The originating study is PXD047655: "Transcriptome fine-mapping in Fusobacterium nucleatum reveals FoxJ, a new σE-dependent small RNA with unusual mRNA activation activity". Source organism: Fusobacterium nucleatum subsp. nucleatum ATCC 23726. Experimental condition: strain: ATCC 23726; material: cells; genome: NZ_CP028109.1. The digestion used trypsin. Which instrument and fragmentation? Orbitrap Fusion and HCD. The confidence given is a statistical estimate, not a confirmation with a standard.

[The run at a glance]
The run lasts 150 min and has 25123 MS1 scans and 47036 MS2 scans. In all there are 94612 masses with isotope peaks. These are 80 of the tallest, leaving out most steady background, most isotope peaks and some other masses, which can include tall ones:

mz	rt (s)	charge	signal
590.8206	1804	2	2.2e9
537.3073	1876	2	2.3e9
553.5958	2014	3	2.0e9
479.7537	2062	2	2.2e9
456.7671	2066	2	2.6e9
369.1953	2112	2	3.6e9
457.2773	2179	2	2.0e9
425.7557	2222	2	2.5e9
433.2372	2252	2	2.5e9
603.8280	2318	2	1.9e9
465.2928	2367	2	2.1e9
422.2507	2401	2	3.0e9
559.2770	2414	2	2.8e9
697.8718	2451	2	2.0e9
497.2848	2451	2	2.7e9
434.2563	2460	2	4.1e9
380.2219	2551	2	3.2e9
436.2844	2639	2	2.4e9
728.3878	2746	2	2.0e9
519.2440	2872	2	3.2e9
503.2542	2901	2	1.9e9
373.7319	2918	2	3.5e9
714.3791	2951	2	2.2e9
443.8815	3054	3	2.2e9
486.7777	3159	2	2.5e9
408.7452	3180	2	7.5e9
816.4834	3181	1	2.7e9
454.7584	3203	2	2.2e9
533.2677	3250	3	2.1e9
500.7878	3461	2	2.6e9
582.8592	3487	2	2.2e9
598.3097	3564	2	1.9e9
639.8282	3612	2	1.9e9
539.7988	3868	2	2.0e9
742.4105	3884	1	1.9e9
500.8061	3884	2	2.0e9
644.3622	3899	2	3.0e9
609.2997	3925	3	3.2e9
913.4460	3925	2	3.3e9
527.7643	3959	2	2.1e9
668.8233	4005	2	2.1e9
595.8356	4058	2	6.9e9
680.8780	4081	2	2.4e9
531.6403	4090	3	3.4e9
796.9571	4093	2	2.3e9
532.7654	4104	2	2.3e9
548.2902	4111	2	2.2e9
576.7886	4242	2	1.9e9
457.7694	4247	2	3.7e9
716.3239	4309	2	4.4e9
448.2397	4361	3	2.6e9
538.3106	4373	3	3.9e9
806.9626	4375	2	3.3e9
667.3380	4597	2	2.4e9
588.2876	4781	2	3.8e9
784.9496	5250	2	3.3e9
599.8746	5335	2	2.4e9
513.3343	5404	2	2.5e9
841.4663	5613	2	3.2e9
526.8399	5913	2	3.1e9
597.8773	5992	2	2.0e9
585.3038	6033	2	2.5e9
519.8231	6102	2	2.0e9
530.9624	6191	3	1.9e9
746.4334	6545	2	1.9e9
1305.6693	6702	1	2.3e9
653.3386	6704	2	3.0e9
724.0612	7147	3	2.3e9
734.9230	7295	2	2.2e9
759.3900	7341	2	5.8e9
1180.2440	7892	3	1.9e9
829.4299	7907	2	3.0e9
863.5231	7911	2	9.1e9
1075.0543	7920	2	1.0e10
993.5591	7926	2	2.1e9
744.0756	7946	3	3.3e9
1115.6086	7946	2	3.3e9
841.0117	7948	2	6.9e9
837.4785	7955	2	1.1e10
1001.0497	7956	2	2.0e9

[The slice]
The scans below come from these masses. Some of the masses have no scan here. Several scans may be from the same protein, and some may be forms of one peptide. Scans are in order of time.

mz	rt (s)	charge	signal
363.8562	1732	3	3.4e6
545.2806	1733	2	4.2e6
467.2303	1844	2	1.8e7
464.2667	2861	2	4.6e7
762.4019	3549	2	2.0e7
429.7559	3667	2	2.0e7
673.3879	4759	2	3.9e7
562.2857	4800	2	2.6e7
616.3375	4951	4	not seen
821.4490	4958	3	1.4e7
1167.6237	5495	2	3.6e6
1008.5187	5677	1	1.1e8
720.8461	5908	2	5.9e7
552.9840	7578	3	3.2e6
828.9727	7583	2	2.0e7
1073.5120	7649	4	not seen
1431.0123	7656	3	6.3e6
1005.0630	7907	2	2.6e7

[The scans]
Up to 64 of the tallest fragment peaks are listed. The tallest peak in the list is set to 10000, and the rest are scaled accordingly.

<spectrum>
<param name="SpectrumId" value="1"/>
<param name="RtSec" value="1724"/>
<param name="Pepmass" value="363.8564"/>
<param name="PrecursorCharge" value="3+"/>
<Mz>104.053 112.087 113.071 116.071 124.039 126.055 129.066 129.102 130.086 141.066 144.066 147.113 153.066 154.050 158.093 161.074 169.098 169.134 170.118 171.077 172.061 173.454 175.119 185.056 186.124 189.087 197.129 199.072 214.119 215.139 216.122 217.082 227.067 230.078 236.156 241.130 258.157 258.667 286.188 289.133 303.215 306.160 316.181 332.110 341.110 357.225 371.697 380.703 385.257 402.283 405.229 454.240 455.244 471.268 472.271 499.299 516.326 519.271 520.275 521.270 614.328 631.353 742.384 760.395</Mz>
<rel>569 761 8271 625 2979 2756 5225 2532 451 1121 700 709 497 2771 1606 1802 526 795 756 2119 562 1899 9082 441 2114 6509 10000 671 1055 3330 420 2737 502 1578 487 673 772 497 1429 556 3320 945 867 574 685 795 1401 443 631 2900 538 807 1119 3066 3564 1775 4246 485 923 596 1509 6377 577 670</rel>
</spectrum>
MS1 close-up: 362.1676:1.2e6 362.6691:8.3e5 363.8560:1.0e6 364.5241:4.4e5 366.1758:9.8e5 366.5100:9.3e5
Fragment assignments: y1 +R = 175.119; y2 +K = 303.215; y3 +V = 402.283; y4 +N = 516.326; y4++ = 258.667; y5 +D = 631.353; y5++ = 316.181; y6 +E = 760.395; y6++ = 380.703; y1-NH3 = 158.093; y2-NH3 = 286.188; y3-NH3 = 385.257; y4-NH3 = 499.299; y5-NH3 = 614.328; y6-H2O = 742.384; y6-H2O++ = 371.697; a2 = 215.139; internal-SED = 332.110; R-NH3 immonium = 112.087
Call: EISEDNVKR
Confidence: firm, 98%
Source protein: Heavy metal translocating P-type ATPase (HMPREF0397_1123, D5RD38)

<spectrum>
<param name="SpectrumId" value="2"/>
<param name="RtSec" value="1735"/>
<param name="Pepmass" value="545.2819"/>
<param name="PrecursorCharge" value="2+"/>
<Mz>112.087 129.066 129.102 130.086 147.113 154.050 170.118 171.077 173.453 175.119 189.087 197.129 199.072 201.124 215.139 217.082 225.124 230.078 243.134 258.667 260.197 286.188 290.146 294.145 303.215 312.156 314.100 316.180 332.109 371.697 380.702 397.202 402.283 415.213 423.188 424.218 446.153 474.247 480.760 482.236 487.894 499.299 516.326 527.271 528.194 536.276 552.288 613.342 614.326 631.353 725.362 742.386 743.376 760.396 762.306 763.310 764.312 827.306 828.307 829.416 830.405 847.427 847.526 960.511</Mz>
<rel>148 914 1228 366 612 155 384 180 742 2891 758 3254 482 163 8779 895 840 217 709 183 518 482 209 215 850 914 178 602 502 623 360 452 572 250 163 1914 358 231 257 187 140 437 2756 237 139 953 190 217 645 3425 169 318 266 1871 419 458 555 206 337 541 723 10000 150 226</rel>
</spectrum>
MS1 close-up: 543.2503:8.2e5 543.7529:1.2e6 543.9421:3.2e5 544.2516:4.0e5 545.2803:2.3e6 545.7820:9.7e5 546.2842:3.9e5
Same neutral mass as scan 1, at another charge and at about the same time. Shared peaks include that scan's y2, y3, y4, y4++, y5, y5++, y6 and y6++.
Fragment assignments: y1 +R = 175.119; y2 +K = 303.215; y3 +V = 402.283; y4 +N = 516.326; y4++ = 258.667; y5 +D = 631.353; y5++ = 316.180; y6 +E = 760.396; y6++ = 380.702; y7 +S = 847.427; y7++ = 424.218; y8 +I = 960.511; y8++ = 480.760; b2 +EI = 243.134; y2-NH3 = 286.188; y4-NH3 = 499.299; y5-H2O = 613.342; y5-NH3 = 614.326; y6-H2O = 742.386; y6-NH3 = 743.376; y6-H2O++ = 371.697; y7-H2O = 829.416; y7-NH3 = 830.405; y7-H2O++ = 415.213; b2-H2O = 225.124; b3-H2O = 312.156; a2 = 215.139; p-H2O++ = 536.276; internal-SE-CO = 189.087; internal-SE-H2O = 199.072; internal-IS = 201.124; internal-SE = 217.082; internal-DN = 230.078; internal-SED-H2O = 314.100; internal-SED = 332.109; internal-SEDN = 446.153; R-NH3 immonium = 112.087
Call: EISEDNVKR
Confidence: firm, 99%
Source protein: Heavy metal translocating P-type ATPase (HMPREF0397_1123, D5RD38)

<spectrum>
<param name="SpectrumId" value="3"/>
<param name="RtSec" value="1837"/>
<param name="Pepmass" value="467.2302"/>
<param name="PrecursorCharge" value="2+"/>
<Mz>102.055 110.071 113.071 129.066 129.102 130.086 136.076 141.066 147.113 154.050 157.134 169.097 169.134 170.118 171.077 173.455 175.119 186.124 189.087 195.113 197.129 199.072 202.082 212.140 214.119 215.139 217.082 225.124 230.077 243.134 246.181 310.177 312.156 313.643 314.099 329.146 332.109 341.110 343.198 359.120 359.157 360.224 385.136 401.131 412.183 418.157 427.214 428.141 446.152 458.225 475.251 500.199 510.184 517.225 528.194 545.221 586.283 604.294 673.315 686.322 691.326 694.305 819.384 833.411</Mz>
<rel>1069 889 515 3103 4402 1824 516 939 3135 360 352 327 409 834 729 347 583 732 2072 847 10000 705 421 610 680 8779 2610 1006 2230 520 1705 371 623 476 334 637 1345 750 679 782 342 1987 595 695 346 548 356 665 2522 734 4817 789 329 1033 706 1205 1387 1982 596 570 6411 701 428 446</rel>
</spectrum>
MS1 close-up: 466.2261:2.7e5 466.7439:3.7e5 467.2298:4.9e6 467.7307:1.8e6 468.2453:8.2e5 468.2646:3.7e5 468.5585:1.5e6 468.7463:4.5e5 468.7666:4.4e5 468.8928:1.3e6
Compared with scan 1, the neutral mass is about 156.10 Da lighter. Shifted by that mass: scan 1's y2 to 147.113 (y1 here), y3 to 246.181 (y2 here), y4 to 360.224 (y3 here), y5 to 475.251 (y4 here), y6 to 604.294 (y5 here).
Fragment assignments: y1 +K = 147.113; y2 +V = 246.181; y3 +N = 360.224; y4 +D = 475.251; y5 +E = 604.294; y6 +S = 691.326; b2 +EI = 243.134; y1-H2O = 129.102; y1-NH3 = 130.086; y3-NH3 = 343.198; y5-H2O = 586.283; y6-H2O = 673.315; b2-H2O = 225.124; b3-H2O = 312.156; a1 = 102.055; a2 = 215.139; p-H2O++ = 458.225; internal-NV-CO = 186.124; internal-SE-CO = 189.087; internal-SE-H2O = 199.072; internal-DN-CO = 202.082; internal-NV = 214.119; internal-SE = 217.082; internal-DN = 230.077; internal-SED-H2O = 314.099; internal-DNV = 329.146; internal-SED = 332.109; internal-EDN-H2O = 341.110; internal-EDN = 359.120; internal-SEDN = 446.152
Call: EISEDNVK
Confidence: firm, 99%
Source protein: Heavy metal translocating P-type ATPase (HMPREF0397_1123, D5RD38)

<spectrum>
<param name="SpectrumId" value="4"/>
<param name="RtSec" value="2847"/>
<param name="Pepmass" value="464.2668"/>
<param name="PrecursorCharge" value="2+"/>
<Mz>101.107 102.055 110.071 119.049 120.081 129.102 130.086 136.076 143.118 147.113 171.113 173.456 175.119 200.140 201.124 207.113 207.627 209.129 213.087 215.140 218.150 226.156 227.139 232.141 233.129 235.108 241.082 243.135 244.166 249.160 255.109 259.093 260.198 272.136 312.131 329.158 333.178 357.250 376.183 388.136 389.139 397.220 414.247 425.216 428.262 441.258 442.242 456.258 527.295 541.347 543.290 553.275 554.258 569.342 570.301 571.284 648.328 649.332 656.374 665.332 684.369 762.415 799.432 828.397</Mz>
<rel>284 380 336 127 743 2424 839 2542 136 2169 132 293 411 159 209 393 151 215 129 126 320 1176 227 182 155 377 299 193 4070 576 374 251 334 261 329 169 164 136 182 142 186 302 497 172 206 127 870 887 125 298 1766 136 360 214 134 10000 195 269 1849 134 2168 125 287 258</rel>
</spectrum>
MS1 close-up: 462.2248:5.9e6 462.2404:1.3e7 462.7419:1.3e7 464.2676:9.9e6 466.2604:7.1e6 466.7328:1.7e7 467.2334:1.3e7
Fragment assignments: y1 +K = 147.113; y2 +P = 244.166; y3 +I = 357.250; b2 +DR = 272.136; b3 +G = 329.158; b4 +I = 442.242; b5 +E = 571.284; b6 +I = 684.369; y1-H2O = 129.102; y1-NH3 = 130.086; y2-H2O = 226.156; y2-NH3 = 227.139; b2-NH3 = 255.109; b3-NH3 = 312.131; b4-NH3 = 425.216; b5-H2O = 553.275; b5-NH3 = 554.258; a4 = 414.247; a5 = 543.290; a6 = 656.374; internal-GI-CO = 143.118; internal-GI = 171.113; internal-IE-CO = 215.140; internal-IE = 243.135; internal-RGIE = 456.258; K immonium = 101.107; E immonium = 102.055
Call: DRGIEIPK
Confidence: firm, 99%
Source protein: Heavy metal translocating P-type ATPase (HMPREF0397_1123, D5RD38)

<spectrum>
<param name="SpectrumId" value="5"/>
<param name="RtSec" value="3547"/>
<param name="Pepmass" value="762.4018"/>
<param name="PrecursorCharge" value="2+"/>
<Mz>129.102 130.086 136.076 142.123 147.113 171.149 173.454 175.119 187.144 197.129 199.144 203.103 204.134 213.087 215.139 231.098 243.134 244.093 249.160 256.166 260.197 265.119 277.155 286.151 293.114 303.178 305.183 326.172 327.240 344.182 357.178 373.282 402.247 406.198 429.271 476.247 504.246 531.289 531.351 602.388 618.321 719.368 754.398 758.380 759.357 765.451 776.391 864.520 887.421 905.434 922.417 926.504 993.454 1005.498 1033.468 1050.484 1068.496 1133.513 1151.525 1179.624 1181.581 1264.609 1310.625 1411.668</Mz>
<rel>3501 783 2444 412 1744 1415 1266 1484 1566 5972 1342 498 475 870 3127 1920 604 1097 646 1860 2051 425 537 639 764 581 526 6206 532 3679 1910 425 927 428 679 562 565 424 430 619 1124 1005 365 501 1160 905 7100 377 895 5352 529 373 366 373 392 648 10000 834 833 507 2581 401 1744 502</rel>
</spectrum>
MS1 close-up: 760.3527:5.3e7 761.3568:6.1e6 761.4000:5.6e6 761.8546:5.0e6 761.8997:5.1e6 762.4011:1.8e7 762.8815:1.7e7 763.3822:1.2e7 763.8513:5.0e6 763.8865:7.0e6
Fragment assignments: y1 +K = 147.113; y2 +I = 260.197; y3 +I = 373.282; y5 +GT = 531.351; y6 +A = 602.388; y7 +Y = 765.451; y8 +V = 864.520; y11 +GEE = 1179.624; b7 = 759.357; b8 +Y = 922.417; b9 +A = 993.454; b10 +G = 1050.484; b11 +T = 1151.525; b12 +I = 1264.609; y1-H2O = 129.102; y1-NH3 = 130.086; b11-H2O = 1133.513; Y immonium = 136.076
Call: KSEGEEVYAGTIIK
Confidence: firm, 99%
Source protein: Heavy metal translocating P-type ATPase (HMPREF0397_1123, D5RD38)
Probably mixed in: ITEIYEGTSEVQR (2+, m/z 762.88): y1 = 175.119; b2 = 215.139; y2 = 303.178; b3 = 344.182; y3 = 402.247; y4 = 531.289; y5 = 618.321; y6 = 719.368; y7 = 776.391; y8 = 905.434; y9 = 1068.496; y10 = 1181.581; y11 = 1310.625; y12 = 1411.668

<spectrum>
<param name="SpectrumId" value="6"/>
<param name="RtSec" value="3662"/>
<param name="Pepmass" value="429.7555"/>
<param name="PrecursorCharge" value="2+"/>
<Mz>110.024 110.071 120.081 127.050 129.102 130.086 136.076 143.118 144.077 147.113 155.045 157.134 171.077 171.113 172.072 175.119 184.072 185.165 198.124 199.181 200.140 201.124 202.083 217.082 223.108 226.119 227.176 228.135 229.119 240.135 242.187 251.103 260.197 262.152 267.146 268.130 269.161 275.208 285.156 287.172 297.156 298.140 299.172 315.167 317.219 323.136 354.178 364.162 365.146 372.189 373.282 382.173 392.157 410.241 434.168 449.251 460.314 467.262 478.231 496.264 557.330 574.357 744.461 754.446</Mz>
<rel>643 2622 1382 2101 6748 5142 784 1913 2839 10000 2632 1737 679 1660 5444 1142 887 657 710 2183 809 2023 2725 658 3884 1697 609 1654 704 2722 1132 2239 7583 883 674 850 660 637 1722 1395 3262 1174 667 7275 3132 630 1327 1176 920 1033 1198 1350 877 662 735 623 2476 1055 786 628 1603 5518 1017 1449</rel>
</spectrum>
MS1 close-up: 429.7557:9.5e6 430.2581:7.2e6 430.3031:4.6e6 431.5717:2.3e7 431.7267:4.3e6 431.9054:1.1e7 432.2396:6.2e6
Fragment assignments: y1 +K = 147.113; y2 +I = 260.197; y3 +L = 373.282; y4 +S = 460.314; y5 +N = 574.357; y7 +GI = 744.461; b2 +NG = 172.072; b3 +I = 285.156; y1-H2O = 129.102; y1-NH3 = 130.086; y2-H2O = 242.187; y5-NH3 = 557.330; b2-NH3 = 155.045; b3-H2O = 267.146; b3-NH3 = 268.130; b4-NH3 = 382.173; a2 = 144.077; internal-INS-H2O = 297.156; internal-INS = 315.167; internal-GINS = 372.189
Call: NGINSLIK
Confidence: firm, 99%
Source protein: Heavy metal translocating P-type ATPase (HMPREF0397_1123, D5RD38)

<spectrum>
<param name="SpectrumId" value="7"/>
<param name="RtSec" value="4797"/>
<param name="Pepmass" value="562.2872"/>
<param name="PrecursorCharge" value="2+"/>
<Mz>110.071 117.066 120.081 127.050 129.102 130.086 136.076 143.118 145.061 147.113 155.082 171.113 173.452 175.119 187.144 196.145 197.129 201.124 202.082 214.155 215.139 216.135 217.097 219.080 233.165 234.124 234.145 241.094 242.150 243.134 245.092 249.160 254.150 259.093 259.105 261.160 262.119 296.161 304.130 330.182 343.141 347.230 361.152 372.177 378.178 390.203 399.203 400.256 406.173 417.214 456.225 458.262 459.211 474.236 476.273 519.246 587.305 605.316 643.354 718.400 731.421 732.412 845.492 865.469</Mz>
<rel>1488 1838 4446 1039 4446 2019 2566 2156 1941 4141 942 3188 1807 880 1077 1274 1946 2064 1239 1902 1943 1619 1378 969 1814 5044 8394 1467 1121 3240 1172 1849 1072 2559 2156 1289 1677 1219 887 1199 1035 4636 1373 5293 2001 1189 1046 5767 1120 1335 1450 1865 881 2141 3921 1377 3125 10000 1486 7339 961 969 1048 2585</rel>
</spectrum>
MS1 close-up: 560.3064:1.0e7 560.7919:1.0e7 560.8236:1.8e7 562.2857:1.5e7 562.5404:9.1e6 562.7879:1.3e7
Fragment assignments: y1 +K = 147.113; y2 +S = 234.145; y3 +L = 347.230; y4 +E = 476.273; y5 +E = 605.316; y6 +I = 718.400; y7 +F = 865.469; b2 +GS = 145.061; b3 +N = 259.105; b4 +F = 406.173; y1-H2O = 129.102; y1-NH3 = 130.086; y2-H2O = 216.135; y4-H2O = 458.262; y5-H2O = 587.305; b2-H2O = 127.050; b3-H2O = 241.094; a2 = 117.066; a4 = 378.178; internal-LS = 201.124; internal-SN = 202.082; internal-IE-CO = 215.139; internal-FI-CO = 233.165; internal-NF-CO = 234.124; internal-IE = 243.134; internal-EE = 259.093; internal-FI = 261.160; internal-NF = 262.119; internal-IEE = 372.177; internal-FIE = 390.203; internal-EELS = 459.211; internal-FIEE = 519.246; F immonium = 120.081
Call: GSNFIEELSK
Confidence: firm, 99%
Source protein: Heavy metal translocating P-type ATPase (HMPREF0397_1123, D5RD38)

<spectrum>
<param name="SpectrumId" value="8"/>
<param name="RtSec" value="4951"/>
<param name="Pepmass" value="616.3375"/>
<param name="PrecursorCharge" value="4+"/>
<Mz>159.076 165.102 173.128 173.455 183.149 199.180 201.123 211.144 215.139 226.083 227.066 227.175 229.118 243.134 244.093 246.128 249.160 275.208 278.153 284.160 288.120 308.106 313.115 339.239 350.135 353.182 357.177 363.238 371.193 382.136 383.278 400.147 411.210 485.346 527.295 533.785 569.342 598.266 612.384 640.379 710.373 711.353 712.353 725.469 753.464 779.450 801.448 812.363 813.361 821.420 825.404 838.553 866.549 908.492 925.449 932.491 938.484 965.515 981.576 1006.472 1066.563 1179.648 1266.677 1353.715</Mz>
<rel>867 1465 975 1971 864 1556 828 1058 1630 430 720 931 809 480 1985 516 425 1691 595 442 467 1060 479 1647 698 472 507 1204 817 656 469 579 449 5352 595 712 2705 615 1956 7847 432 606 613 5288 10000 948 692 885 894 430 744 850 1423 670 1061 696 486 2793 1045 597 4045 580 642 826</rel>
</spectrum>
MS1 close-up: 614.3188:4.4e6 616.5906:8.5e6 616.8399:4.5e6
Fragment assignments: y2 +KK = 275.208; y4 +PI = 485.346; y6 +YM = 779.450; y7 +E = 908.492; y8 +G = 965.515; y9 +T = 1066.563; y9++ = 533.785; y10 +I = 1179.648; y11 +S = 1266.677; y12 +S = 1353.715; b2 +II = 227.175; b3 +R = 383.278; b5 +GE = 569.342; b6 +A = 640.379; b7 +L = 753.464; b8 +I = 866.549; b9 +D = 981.576; a2 = 199.180; a6 = 612.384; a7 = 725.469; a8 = 838.553; internal-TG = 159.076; internal-SI-CO = 173.128; internal-PI-CO = 183.149; internal-SI = 201.123; internal-PI = 211.144; internal-IT = 215.139; internal-ID = 229.118; internal-DQ = 244.093; internal-TGE = 288.120; internal-PIK = 339.239; internal-GEY = 350.135; internal-IDQ = 357.177; internal-GEAL = 371.193
Call: IIRGEALIDQSSITGEYMPIKK
Confidence: firm, 99%
Source protein: Heavy metal translocating P-type ATPase (HMPREF0397_1123, D5RD38)

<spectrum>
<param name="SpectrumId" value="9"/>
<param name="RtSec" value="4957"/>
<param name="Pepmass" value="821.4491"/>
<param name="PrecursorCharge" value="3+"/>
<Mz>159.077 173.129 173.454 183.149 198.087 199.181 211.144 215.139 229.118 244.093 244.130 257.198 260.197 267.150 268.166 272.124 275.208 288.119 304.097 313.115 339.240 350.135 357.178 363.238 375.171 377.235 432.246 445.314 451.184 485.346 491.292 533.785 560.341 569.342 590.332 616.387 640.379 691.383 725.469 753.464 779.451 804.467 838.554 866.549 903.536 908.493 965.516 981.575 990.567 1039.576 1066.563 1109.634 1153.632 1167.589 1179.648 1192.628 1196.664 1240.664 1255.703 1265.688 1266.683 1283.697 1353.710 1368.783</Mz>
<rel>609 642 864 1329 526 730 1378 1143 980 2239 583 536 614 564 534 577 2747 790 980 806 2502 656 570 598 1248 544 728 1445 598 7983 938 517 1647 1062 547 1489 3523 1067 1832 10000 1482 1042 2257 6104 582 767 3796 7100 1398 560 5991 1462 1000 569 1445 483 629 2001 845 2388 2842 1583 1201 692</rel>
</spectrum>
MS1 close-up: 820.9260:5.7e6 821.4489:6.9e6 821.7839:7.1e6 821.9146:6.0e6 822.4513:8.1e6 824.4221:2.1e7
The same neutral mass as scan 8, in a different charge state and at about the same time. The peaks in common include that scan's y6, y7, y8, y9, y9++, y10, y11 and y12.
Fragment assignments: y2 +KK = 275.208; y4 +PI = 485.346; y5 +M = 616.387; y6 +Y = 779.451; y7 +E = 908.493; y8 +G = 965.516; y9 +T = 1066.563; y9++ = 533.785; y10 +I = 1179.648; y10++ = 590.332; y11 +S = 1266.683; y12 +S = 1353.710; b5 = 569.342; b6 +A = 640.379; b7 +L = 753.464; b7++ = 377.235; b8 +I = 866.549; b9 +D = 981.575; b9++ = 491.292; b10 +Q = 1109.634; b11 +S = 1196.664; b12 +S = 1283.697; y2-H2O = 257.198; b12-H2O = 1265.688; a2 = 199.181; a7 = 725.469; a8 = 838.554; a12 = 1255.703; internal-TG = 159.077; internal-PI-CO = 183.149; internal-PI = 211.144; internal-IT = 215.139; internal-ID = 229.118; internal-DQ = 244.093; internal-TGE = 288.119; internal-PIK = 339.240; internal-GEY = 350.135; internal-IDQ = 357.178; internal-TGEY = 451.184
Call: IIRGEALIDQSSITGEYMPIKK
Confidence: firm, 99%
Source protein: Heavy metal translocating P-type ATPase (HMPREF0397_1123, D5RD38)

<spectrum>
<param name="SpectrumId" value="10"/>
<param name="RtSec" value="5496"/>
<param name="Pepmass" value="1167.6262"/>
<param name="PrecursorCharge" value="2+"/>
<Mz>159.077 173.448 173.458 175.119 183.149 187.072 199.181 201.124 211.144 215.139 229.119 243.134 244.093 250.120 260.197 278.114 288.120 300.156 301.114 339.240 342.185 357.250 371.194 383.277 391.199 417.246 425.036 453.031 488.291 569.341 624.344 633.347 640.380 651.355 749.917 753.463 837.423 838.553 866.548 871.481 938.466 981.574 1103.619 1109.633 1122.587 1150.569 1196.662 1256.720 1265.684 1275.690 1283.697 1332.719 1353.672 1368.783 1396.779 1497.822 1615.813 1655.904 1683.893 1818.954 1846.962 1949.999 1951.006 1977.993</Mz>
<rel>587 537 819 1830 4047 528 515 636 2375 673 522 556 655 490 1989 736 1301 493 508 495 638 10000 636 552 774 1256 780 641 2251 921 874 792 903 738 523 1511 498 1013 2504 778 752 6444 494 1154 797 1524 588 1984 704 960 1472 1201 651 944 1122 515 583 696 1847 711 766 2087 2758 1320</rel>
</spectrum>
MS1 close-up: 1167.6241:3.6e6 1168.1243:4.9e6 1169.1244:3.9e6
Compared with scan 8, this peptide measures about 128.08 Da lighter. The peaks in common include that scan's b3, b5, b6, b7, b8 and b9. Shifted by that mass: that scan's y6 to 651.355 (y5 here), y8 to 837.423 (y7 here), y9 to 938.466 (y8 here).
Fragment assignments: y2 +IK = 260.197; y3 +P = 357.250; y4 +M = 488.291; y5 +Y = 651.355; y7 +GE = 837.423; y8 +T = 938.466; y12 = 1353.672; b3 +IIR = 383.277; b5 +GE = 569.341; b6 +A = 640.380; b7 +L = 753.463; b8 +I = 866.548; b9 +D = 981.574; b10 +Q = 1109.633; b11 +S = 1196.662; b12 +S = 1283.697; b13 +I = 1396.779; b14 +T = 1497.822; b16 +GE = 1683.893; b17 +Y = 1846.962; b18 +M = 1977.993; y3-H2O = 339.240; b12-H2O = 1265.684; b12-H2O++ = 633.347; a2 = 199.181; a8 = 838.553; a13 = 1368.783; a16 = 1655.904; a17 = 1818.954; a18 = 1949.999; internal-TG = 159.077; internal-PI-CO = 183.149; internal-GE = 187.072; internal-SI = 201.124; internal-PI = 211.144; internal-IT = 215.139; internal-ID = 229.119; internal-DQ = 244.093; internal-TGE = 288.120; internal-MPI = 342.185; internal-GEAL = 371.194; a18 isotope = 1951.006
Call: IIRGEALIDQSSITGEYMPIK
Confidence: firm, 99%
Source protein: Heavy metal translocating P-type ATPase (HMPREF0397_1123, D5RD38)

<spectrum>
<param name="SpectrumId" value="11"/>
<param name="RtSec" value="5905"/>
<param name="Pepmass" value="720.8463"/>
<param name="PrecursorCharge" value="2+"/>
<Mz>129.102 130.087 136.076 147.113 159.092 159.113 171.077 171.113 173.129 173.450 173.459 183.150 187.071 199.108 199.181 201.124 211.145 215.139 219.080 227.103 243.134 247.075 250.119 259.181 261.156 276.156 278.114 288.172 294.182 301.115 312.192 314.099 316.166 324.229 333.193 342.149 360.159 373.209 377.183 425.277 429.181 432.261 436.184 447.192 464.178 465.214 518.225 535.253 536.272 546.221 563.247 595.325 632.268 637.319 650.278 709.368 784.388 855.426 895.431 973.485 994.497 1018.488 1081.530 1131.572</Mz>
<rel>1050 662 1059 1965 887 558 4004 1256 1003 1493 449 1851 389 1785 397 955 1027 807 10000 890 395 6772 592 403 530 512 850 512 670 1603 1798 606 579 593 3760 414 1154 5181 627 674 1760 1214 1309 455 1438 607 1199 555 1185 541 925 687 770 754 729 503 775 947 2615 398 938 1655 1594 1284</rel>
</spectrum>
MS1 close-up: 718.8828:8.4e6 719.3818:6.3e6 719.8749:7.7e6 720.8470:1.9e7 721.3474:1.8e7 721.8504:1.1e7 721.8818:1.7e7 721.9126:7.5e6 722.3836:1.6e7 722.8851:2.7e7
Fragment assignments: y1 +K = 147.113; y2 +W = 333.193; y3 +V = 432.261; y4 +Y = 595.325; y5 +N = 709.368; y7 +GE = 895.431; y8 +V = 994.497; y9 +S = 1081.530; b2 +DM = 247.075; b3 +L = 360.159; b4 +S = 447.192; y1-H2O = 129.102; y1-NH3 = 130.087; y2-NH3 = 316.166; b3-H2O = 342.149; b4-H2O = 429.181; a2 = 219.080; internal-LS-CO = 173.129; internal-GE = 187.071; internal-LS = 201.124; internal-NY-CO = 250.119; internal-NY = 278.114; internal-GEN = 301.115; internal-NYV = 377.183; internal-GENY = 464.178; Y immonium = 136.076; W immonium = 159.092
Call: DMLSVGENYVWK
Confidence: firm, 99%
Source protein: Heavy metal translocating P-type ATPase (HMPREF0397_1123, D5RD38)

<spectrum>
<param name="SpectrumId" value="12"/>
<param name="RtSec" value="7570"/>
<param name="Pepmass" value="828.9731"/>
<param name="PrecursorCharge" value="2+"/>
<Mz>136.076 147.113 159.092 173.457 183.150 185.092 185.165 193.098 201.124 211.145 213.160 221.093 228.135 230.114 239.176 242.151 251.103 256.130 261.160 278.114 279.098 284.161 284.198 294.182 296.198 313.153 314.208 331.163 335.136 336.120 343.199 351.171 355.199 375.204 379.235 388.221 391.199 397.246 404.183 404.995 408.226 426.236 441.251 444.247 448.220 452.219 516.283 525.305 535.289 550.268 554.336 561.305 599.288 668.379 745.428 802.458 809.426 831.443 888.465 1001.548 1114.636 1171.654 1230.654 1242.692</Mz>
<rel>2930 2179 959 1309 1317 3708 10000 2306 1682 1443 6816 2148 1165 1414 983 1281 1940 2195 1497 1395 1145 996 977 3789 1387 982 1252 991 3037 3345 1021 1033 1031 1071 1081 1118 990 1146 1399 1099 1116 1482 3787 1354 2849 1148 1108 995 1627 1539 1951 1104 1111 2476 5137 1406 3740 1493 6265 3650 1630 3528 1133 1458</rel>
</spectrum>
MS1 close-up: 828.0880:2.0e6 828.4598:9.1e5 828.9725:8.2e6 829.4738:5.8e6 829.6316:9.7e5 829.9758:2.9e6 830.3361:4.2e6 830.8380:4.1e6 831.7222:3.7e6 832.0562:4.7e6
Fragment assignments: y1 +K = 147.113; y2 +F = 294.182; y3 +F = 441.251; y4 +L = 554.336; y5 +N = 668.379; y6 +Y = 831.443; y7 +G = 888.465; y8 +L = 1001.548; y9 +L = 1114.636; y10 +G = 1171.654; y11 +A = 1242.692; b2 +IV = 213.160; b3 +T = 314.208; b3-H2O = 296.198; b4-H2O = 397.246; b6-H2O = 525.305; a2 = 185.165; internal-GY-CO = 193.098; internal-VT = 201.124; internal-GY = 221.093; internal-NL = 228.135; internal-TAG = 230.114; internal-AGL = 242.151; internal-LF = 261.160; internal-YN = 278.114; internal-GLL = 284.198; internal-TTAG = 331.163; internal-GYN = 335.136; internal-TAGL = 343.199; internal-NLF = 375.204; internal-YNL = 391.199; internal-LFF = 408.226; internal-LGYN = 448.220; Y immonium = 136.076
Call: IVTTAGLLGYNLFFK
Confidence: firm, 99%
Source protein: Heavy metal translocating P-type ATPase (HMPREF0397_1123, D5RD38)

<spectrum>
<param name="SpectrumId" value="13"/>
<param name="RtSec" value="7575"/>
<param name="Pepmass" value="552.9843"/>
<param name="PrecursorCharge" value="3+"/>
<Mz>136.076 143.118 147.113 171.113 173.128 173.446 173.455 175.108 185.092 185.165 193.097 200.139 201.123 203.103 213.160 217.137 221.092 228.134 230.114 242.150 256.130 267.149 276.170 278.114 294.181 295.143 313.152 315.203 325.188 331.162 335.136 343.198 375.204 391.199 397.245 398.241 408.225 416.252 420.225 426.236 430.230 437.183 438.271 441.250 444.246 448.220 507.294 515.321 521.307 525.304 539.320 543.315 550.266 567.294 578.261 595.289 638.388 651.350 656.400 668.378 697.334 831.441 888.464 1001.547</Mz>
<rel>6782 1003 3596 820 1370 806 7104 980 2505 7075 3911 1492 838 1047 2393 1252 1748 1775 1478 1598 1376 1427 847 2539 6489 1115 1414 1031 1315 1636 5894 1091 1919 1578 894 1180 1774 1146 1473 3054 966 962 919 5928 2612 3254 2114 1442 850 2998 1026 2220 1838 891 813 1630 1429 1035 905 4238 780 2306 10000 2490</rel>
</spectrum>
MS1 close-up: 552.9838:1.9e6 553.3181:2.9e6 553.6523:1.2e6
The same neutral mass as scan 12, in a different charge state and at about the same time. The peaks in common include that scan's b2, y1, y2, y3, y5, y6, y7 and y8.
Fragment assignments: y1 +K = 147.113; y2 +F = 294.181; y3 +F = 441.250; y5 +NL = 668.378; y6 +Y = 831.441; y7 +G = 888.464; y8 +L = 1001.547; b2 +IV = 213.160; b6 = 543.315; b7 +L = 656.400; y2-H2O = 276.170; y5-NH3 = 651.350; b4-H2O = 397.245; b6-H2O = 525.304; b7-H2O = 638.388; a2 = 185.165; a6 = 515.321; internal-GL-CO = 143.118; internal-GL = 171.113; internal-VT-CO = 173.128; internal-TT-CO = 175.108; internal-TT-H2O = 185.092; internal-GY-CO = 193.097; internal-NL-CO = 200.139; internal-VT = 201.123; internal-TT = 203.103; internal-GY = 221.092; internal-NL = 228.134; internal-TAG = 230.114; internal-AGL = 242.150; internal-FF-CO = 267.149; internal-YN = 278.114; internal-FF = 295.143; internal-TTAG = 331.162; internal-GYN = 335.136; internal-TAGL = 343.198; internal-NLF = 375.204; internal-YNL = 391.199; internal-LGYN = 448.220; Y immonium = 136.076
Call: IVTTAGLLGYNLFFK
Confidence: firm, 99%
Source protein: Heavy metal translocating P-type ATPase (HMPREF0397_1123, D5RD38)

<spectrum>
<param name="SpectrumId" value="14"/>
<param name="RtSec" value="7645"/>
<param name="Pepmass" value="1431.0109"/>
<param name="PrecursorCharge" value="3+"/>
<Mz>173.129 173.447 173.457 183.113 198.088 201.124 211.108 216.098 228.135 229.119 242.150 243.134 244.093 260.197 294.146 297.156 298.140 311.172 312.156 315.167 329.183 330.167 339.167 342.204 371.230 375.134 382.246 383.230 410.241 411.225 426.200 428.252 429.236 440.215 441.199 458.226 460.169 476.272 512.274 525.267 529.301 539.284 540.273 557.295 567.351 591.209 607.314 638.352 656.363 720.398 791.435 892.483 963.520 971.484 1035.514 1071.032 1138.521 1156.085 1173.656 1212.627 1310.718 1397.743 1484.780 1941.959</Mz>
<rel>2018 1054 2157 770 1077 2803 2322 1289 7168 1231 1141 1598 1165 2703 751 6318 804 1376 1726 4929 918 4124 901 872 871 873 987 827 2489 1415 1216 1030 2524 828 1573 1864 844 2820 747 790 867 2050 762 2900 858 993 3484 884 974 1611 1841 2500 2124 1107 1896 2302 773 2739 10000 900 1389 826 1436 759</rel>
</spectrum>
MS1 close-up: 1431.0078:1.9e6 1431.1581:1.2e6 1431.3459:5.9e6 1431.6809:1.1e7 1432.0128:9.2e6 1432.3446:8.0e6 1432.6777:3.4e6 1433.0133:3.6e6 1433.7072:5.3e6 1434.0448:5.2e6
Fragment assignments: y2 +IK = 260.197; y4 +SE = 476.272; y5 +M = 607.314; y6 +I = 720.398; y7 +A = 791.435; y8 +T = 892.483; y9 +A = 963.520; y11 +PL = 1173.656; y12 +H = 1310.718; y13 +S = 1397.743; y14 +S = 1484.780; y18 = 1941.959; y18++ = 971.484; y20++ +GA = 1035.514; y21++ +A = 1071.032; y23++ +GL = 1156.085; y24++ +I = 1212.627; b2 +VQ = 228.135; b3 +S = 315.167; b4 +I = 428.252; b5 +E = 557.295; b6 +V = 656.363; y3-H2O = 371.230; b2-NH3 = 211.108; b3-H2O = 297.156; b3-NH3 = 298.140; b4-H2O = 410.241; b4-NH3 = 411.225; b5-H2O = 539.284; b5-NH3 = 540.273; b6-H2O = 638.352; a5 = 529.301; internal-SI-CO = 173.129; internal-SI-H2O = 183.113; internal-QS-H2O = 198.088; internal-SI = 201.124; internal-QS = 216.098; internal-EV = 229.119; internal-GLA = 242.150; internal-IE = 243.134; internal-EN = 244.093; internal-QSI-H2O = 311.172; internal-SIE-H2O = 312.156; internal-QSI = 329.183; internal-SIE = 330.167; internal-IEV = 342.204; internal-NEM = 375.134; internal-PLAT = 383.230; internal-SIEV = 429.236; internal-QSIE = 458.226; internal-SENE = 460.169; internal-PLATAI = 567.351
Call: VQSIEVFDNNMSENEMIGLAGAAEEQSSHPLATAIMSEIK
Confidence: firm, 99%
Source protein: Heavy metal translocating P-type ATPase (HMPREF0397_1123, D5RD38)

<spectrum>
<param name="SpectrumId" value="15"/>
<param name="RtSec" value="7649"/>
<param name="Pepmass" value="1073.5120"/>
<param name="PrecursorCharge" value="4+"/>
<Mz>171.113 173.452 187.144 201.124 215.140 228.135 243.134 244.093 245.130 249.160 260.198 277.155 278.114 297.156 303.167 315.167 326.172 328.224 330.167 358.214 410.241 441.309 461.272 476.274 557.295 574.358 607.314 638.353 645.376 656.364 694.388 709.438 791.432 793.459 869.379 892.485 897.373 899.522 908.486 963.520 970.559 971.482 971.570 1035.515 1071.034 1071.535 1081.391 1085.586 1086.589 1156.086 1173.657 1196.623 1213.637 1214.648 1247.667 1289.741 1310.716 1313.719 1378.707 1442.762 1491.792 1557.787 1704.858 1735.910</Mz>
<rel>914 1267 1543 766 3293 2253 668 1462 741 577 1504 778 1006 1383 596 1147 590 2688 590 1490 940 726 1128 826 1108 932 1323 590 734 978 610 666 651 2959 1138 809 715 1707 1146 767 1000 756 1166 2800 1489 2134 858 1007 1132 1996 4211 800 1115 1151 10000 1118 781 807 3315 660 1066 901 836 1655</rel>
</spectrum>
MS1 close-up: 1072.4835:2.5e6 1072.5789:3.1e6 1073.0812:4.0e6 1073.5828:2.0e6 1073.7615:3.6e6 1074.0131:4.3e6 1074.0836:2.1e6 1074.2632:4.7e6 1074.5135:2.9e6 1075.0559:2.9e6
The same neutral mass as scan 14, in a different charge state and at about the same time. The peaks in common include scan 14's y8, y9, y11, y12, y18++, y20++, y21++ and y23++.
Fragment assignments: y2 +IK = 260.198; y4 +SE = 476.274; y5 +M = 607.314; y7 +AI = 791.432; y8 +T = 892.485; y9 +A = 963.520; y11 +PL = 1173.657; y12 +H = 1310.716; y18++ = 971.482; y20++ +GA = 1035.515; y21++ +A = 1071.034; y23++ +GL = 1156.086; b2 +VQ = 228.135; b3 +S = 315.167; b5 +IE = 557.295; b6 +V = 656.364; b3-H2O = 297.156; b4-H2O = 410.241; b6-H2O = 638.353; internal-SIE = 330.167; y21++ isotope = 1071.535
Call: VQSIEVFDNNMSENEMIGLAGAAEEQSSHPLATAIMSEIK
Confidence: good, 90%
Source protein: Heavy metal translocating P-type ATPase (HMPREF0397_1123, D5RD38)
Probably mixed in: TLIIFDEVQDAPEVINSLK (2+, m/z 1072.58): b2 = 215.140; b3 = 328.224; b4 = 441.309; y4 = 461.272; y5 = 574.358; y8 = 899.522; y9 = 970.559; y10 = 1085.586; y11 = 1213.637

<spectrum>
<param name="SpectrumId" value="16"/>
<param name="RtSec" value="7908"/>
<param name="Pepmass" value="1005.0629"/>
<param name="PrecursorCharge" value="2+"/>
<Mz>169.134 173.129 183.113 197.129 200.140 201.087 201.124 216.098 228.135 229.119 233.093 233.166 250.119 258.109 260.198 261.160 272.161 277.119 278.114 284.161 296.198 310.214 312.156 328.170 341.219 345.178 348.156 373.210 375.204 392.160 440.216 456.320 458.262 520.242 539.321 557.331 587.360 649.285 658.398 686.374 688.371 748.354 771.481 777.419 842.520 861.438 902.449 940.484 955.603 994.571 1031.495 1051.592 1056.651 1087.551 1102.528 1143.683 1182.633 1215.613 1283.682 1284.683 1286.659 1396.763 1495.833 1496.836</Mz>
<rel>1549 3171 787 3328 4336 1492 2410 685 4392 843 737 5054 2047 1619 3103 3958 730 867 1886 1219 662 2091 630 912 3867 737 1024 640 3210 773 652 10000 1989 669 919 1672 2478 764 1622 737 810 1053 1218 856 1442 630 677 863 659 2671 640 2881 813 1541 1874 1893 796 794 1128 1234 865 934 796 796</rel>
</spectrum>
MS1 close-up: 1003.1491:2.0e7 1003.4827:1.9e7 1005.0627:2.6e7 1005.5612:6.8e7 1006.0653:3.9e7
Fragment assignments: y2 +LK = 260.198; y4 +PV = 456.320; y5 +M = 587.360; y6 +A = 658.398; y7 +L = 771.481; y8 +A = 842.520; y9 +L = 955.603; y10 +T = 1056.651; y11 +S = 1143.683; b2 +FL = 261.160; b3 +N = 375.204; a2 = 233.166; internal-PVL = 310.214; internal-MPV = 328.170; internal-STLA = 373.210; internal-NYN = 392.160
Call: FLNYNTLSTLALAMPVLK
Confidence: firm, 99%
Source protein: Heavy metal translocating P-type ATPase (HMPREF0397_1123, D5RD38)

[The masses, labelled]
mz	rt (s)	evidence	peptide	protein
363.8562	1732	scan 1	EISEDNVKR	Heavy metal translocating P-type ATPase (D5RD38)
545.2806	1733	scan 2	EISEDNVKR	Heavy metal translocating P-type ATPase (D5RD38)
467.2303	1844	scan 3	EISEDNVK	Heavy metal translocating P-type ATPase (D5RD38)
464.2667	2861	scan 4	DRGIEIPK	Heavy metal translocating P-type ATPase (D5RD38)
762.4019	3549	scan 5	KSEGEEVYAGTIIK	Heavy metal translocating P-type ATPase (D5RD38)
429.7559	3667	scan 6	NGINSLIK	Heavy metal translocating P-type ATPase (D5RD38)
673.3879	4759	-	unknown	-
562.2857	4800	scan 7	GSNFIEELSK	Heavy metal translocating P-type ATPase (D5RD38)
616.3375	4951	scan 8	IIRGEALIDQSSITGEYMPIKK	Heavy metal translocating P-type ATPase (D5RD38)
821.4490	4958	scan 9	IIRGEALIDQSSITGEYMPIKK	Heavy metal translocating P-type ATPase (D5RD38)
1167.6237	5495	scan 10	IIRGEALIDQSSITGEYMPIK	Heavy metal translocating P-type ATPase (D5RD38)
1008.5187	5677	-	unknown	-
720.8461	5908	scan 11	DMLSVGENYVWK	Heavy metal translocating P-type ATPase (D5RD38)
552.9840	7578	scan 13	IVTTAGLLGYNLFFK	Heavy metal translocating P-type ATPase (D5RD38)
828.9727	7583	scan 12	IVTTAGLLGYNLFFK	Heavy metal translocating P-type ATPase (D5RD38)
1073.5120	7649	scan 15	VQSIEVFDNNMSENEMIGLAGAAEEQSSHPLATAIMSEIK	Heavy metal translocating P-type ATPase (D5RD38)
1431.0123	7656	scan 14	VQSIEVFDNNMSENEMIGLAGAAEEQSSHPLATAIMSEIK	Heavy metal translocating P-type ATPase (D5RD38)
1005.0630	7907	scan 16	FLNYNTLSTLALAMPVLK	Heavy metal translocating P-type ATPase (D5RD38)

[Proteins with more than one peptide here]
- Scans 1, 2, 3, 4, 5, 6, 7, 8, 9, 10, 11, 12, 13, 14, 15 and 16: 12 peptides of Heavy metal translocating P-type ATPase (HMPREF0397_1123, D5RD38). These scans cover residues 118-132, 145-170, 223-243, 269-303, 405-414 and 433-480 of its 735 residues.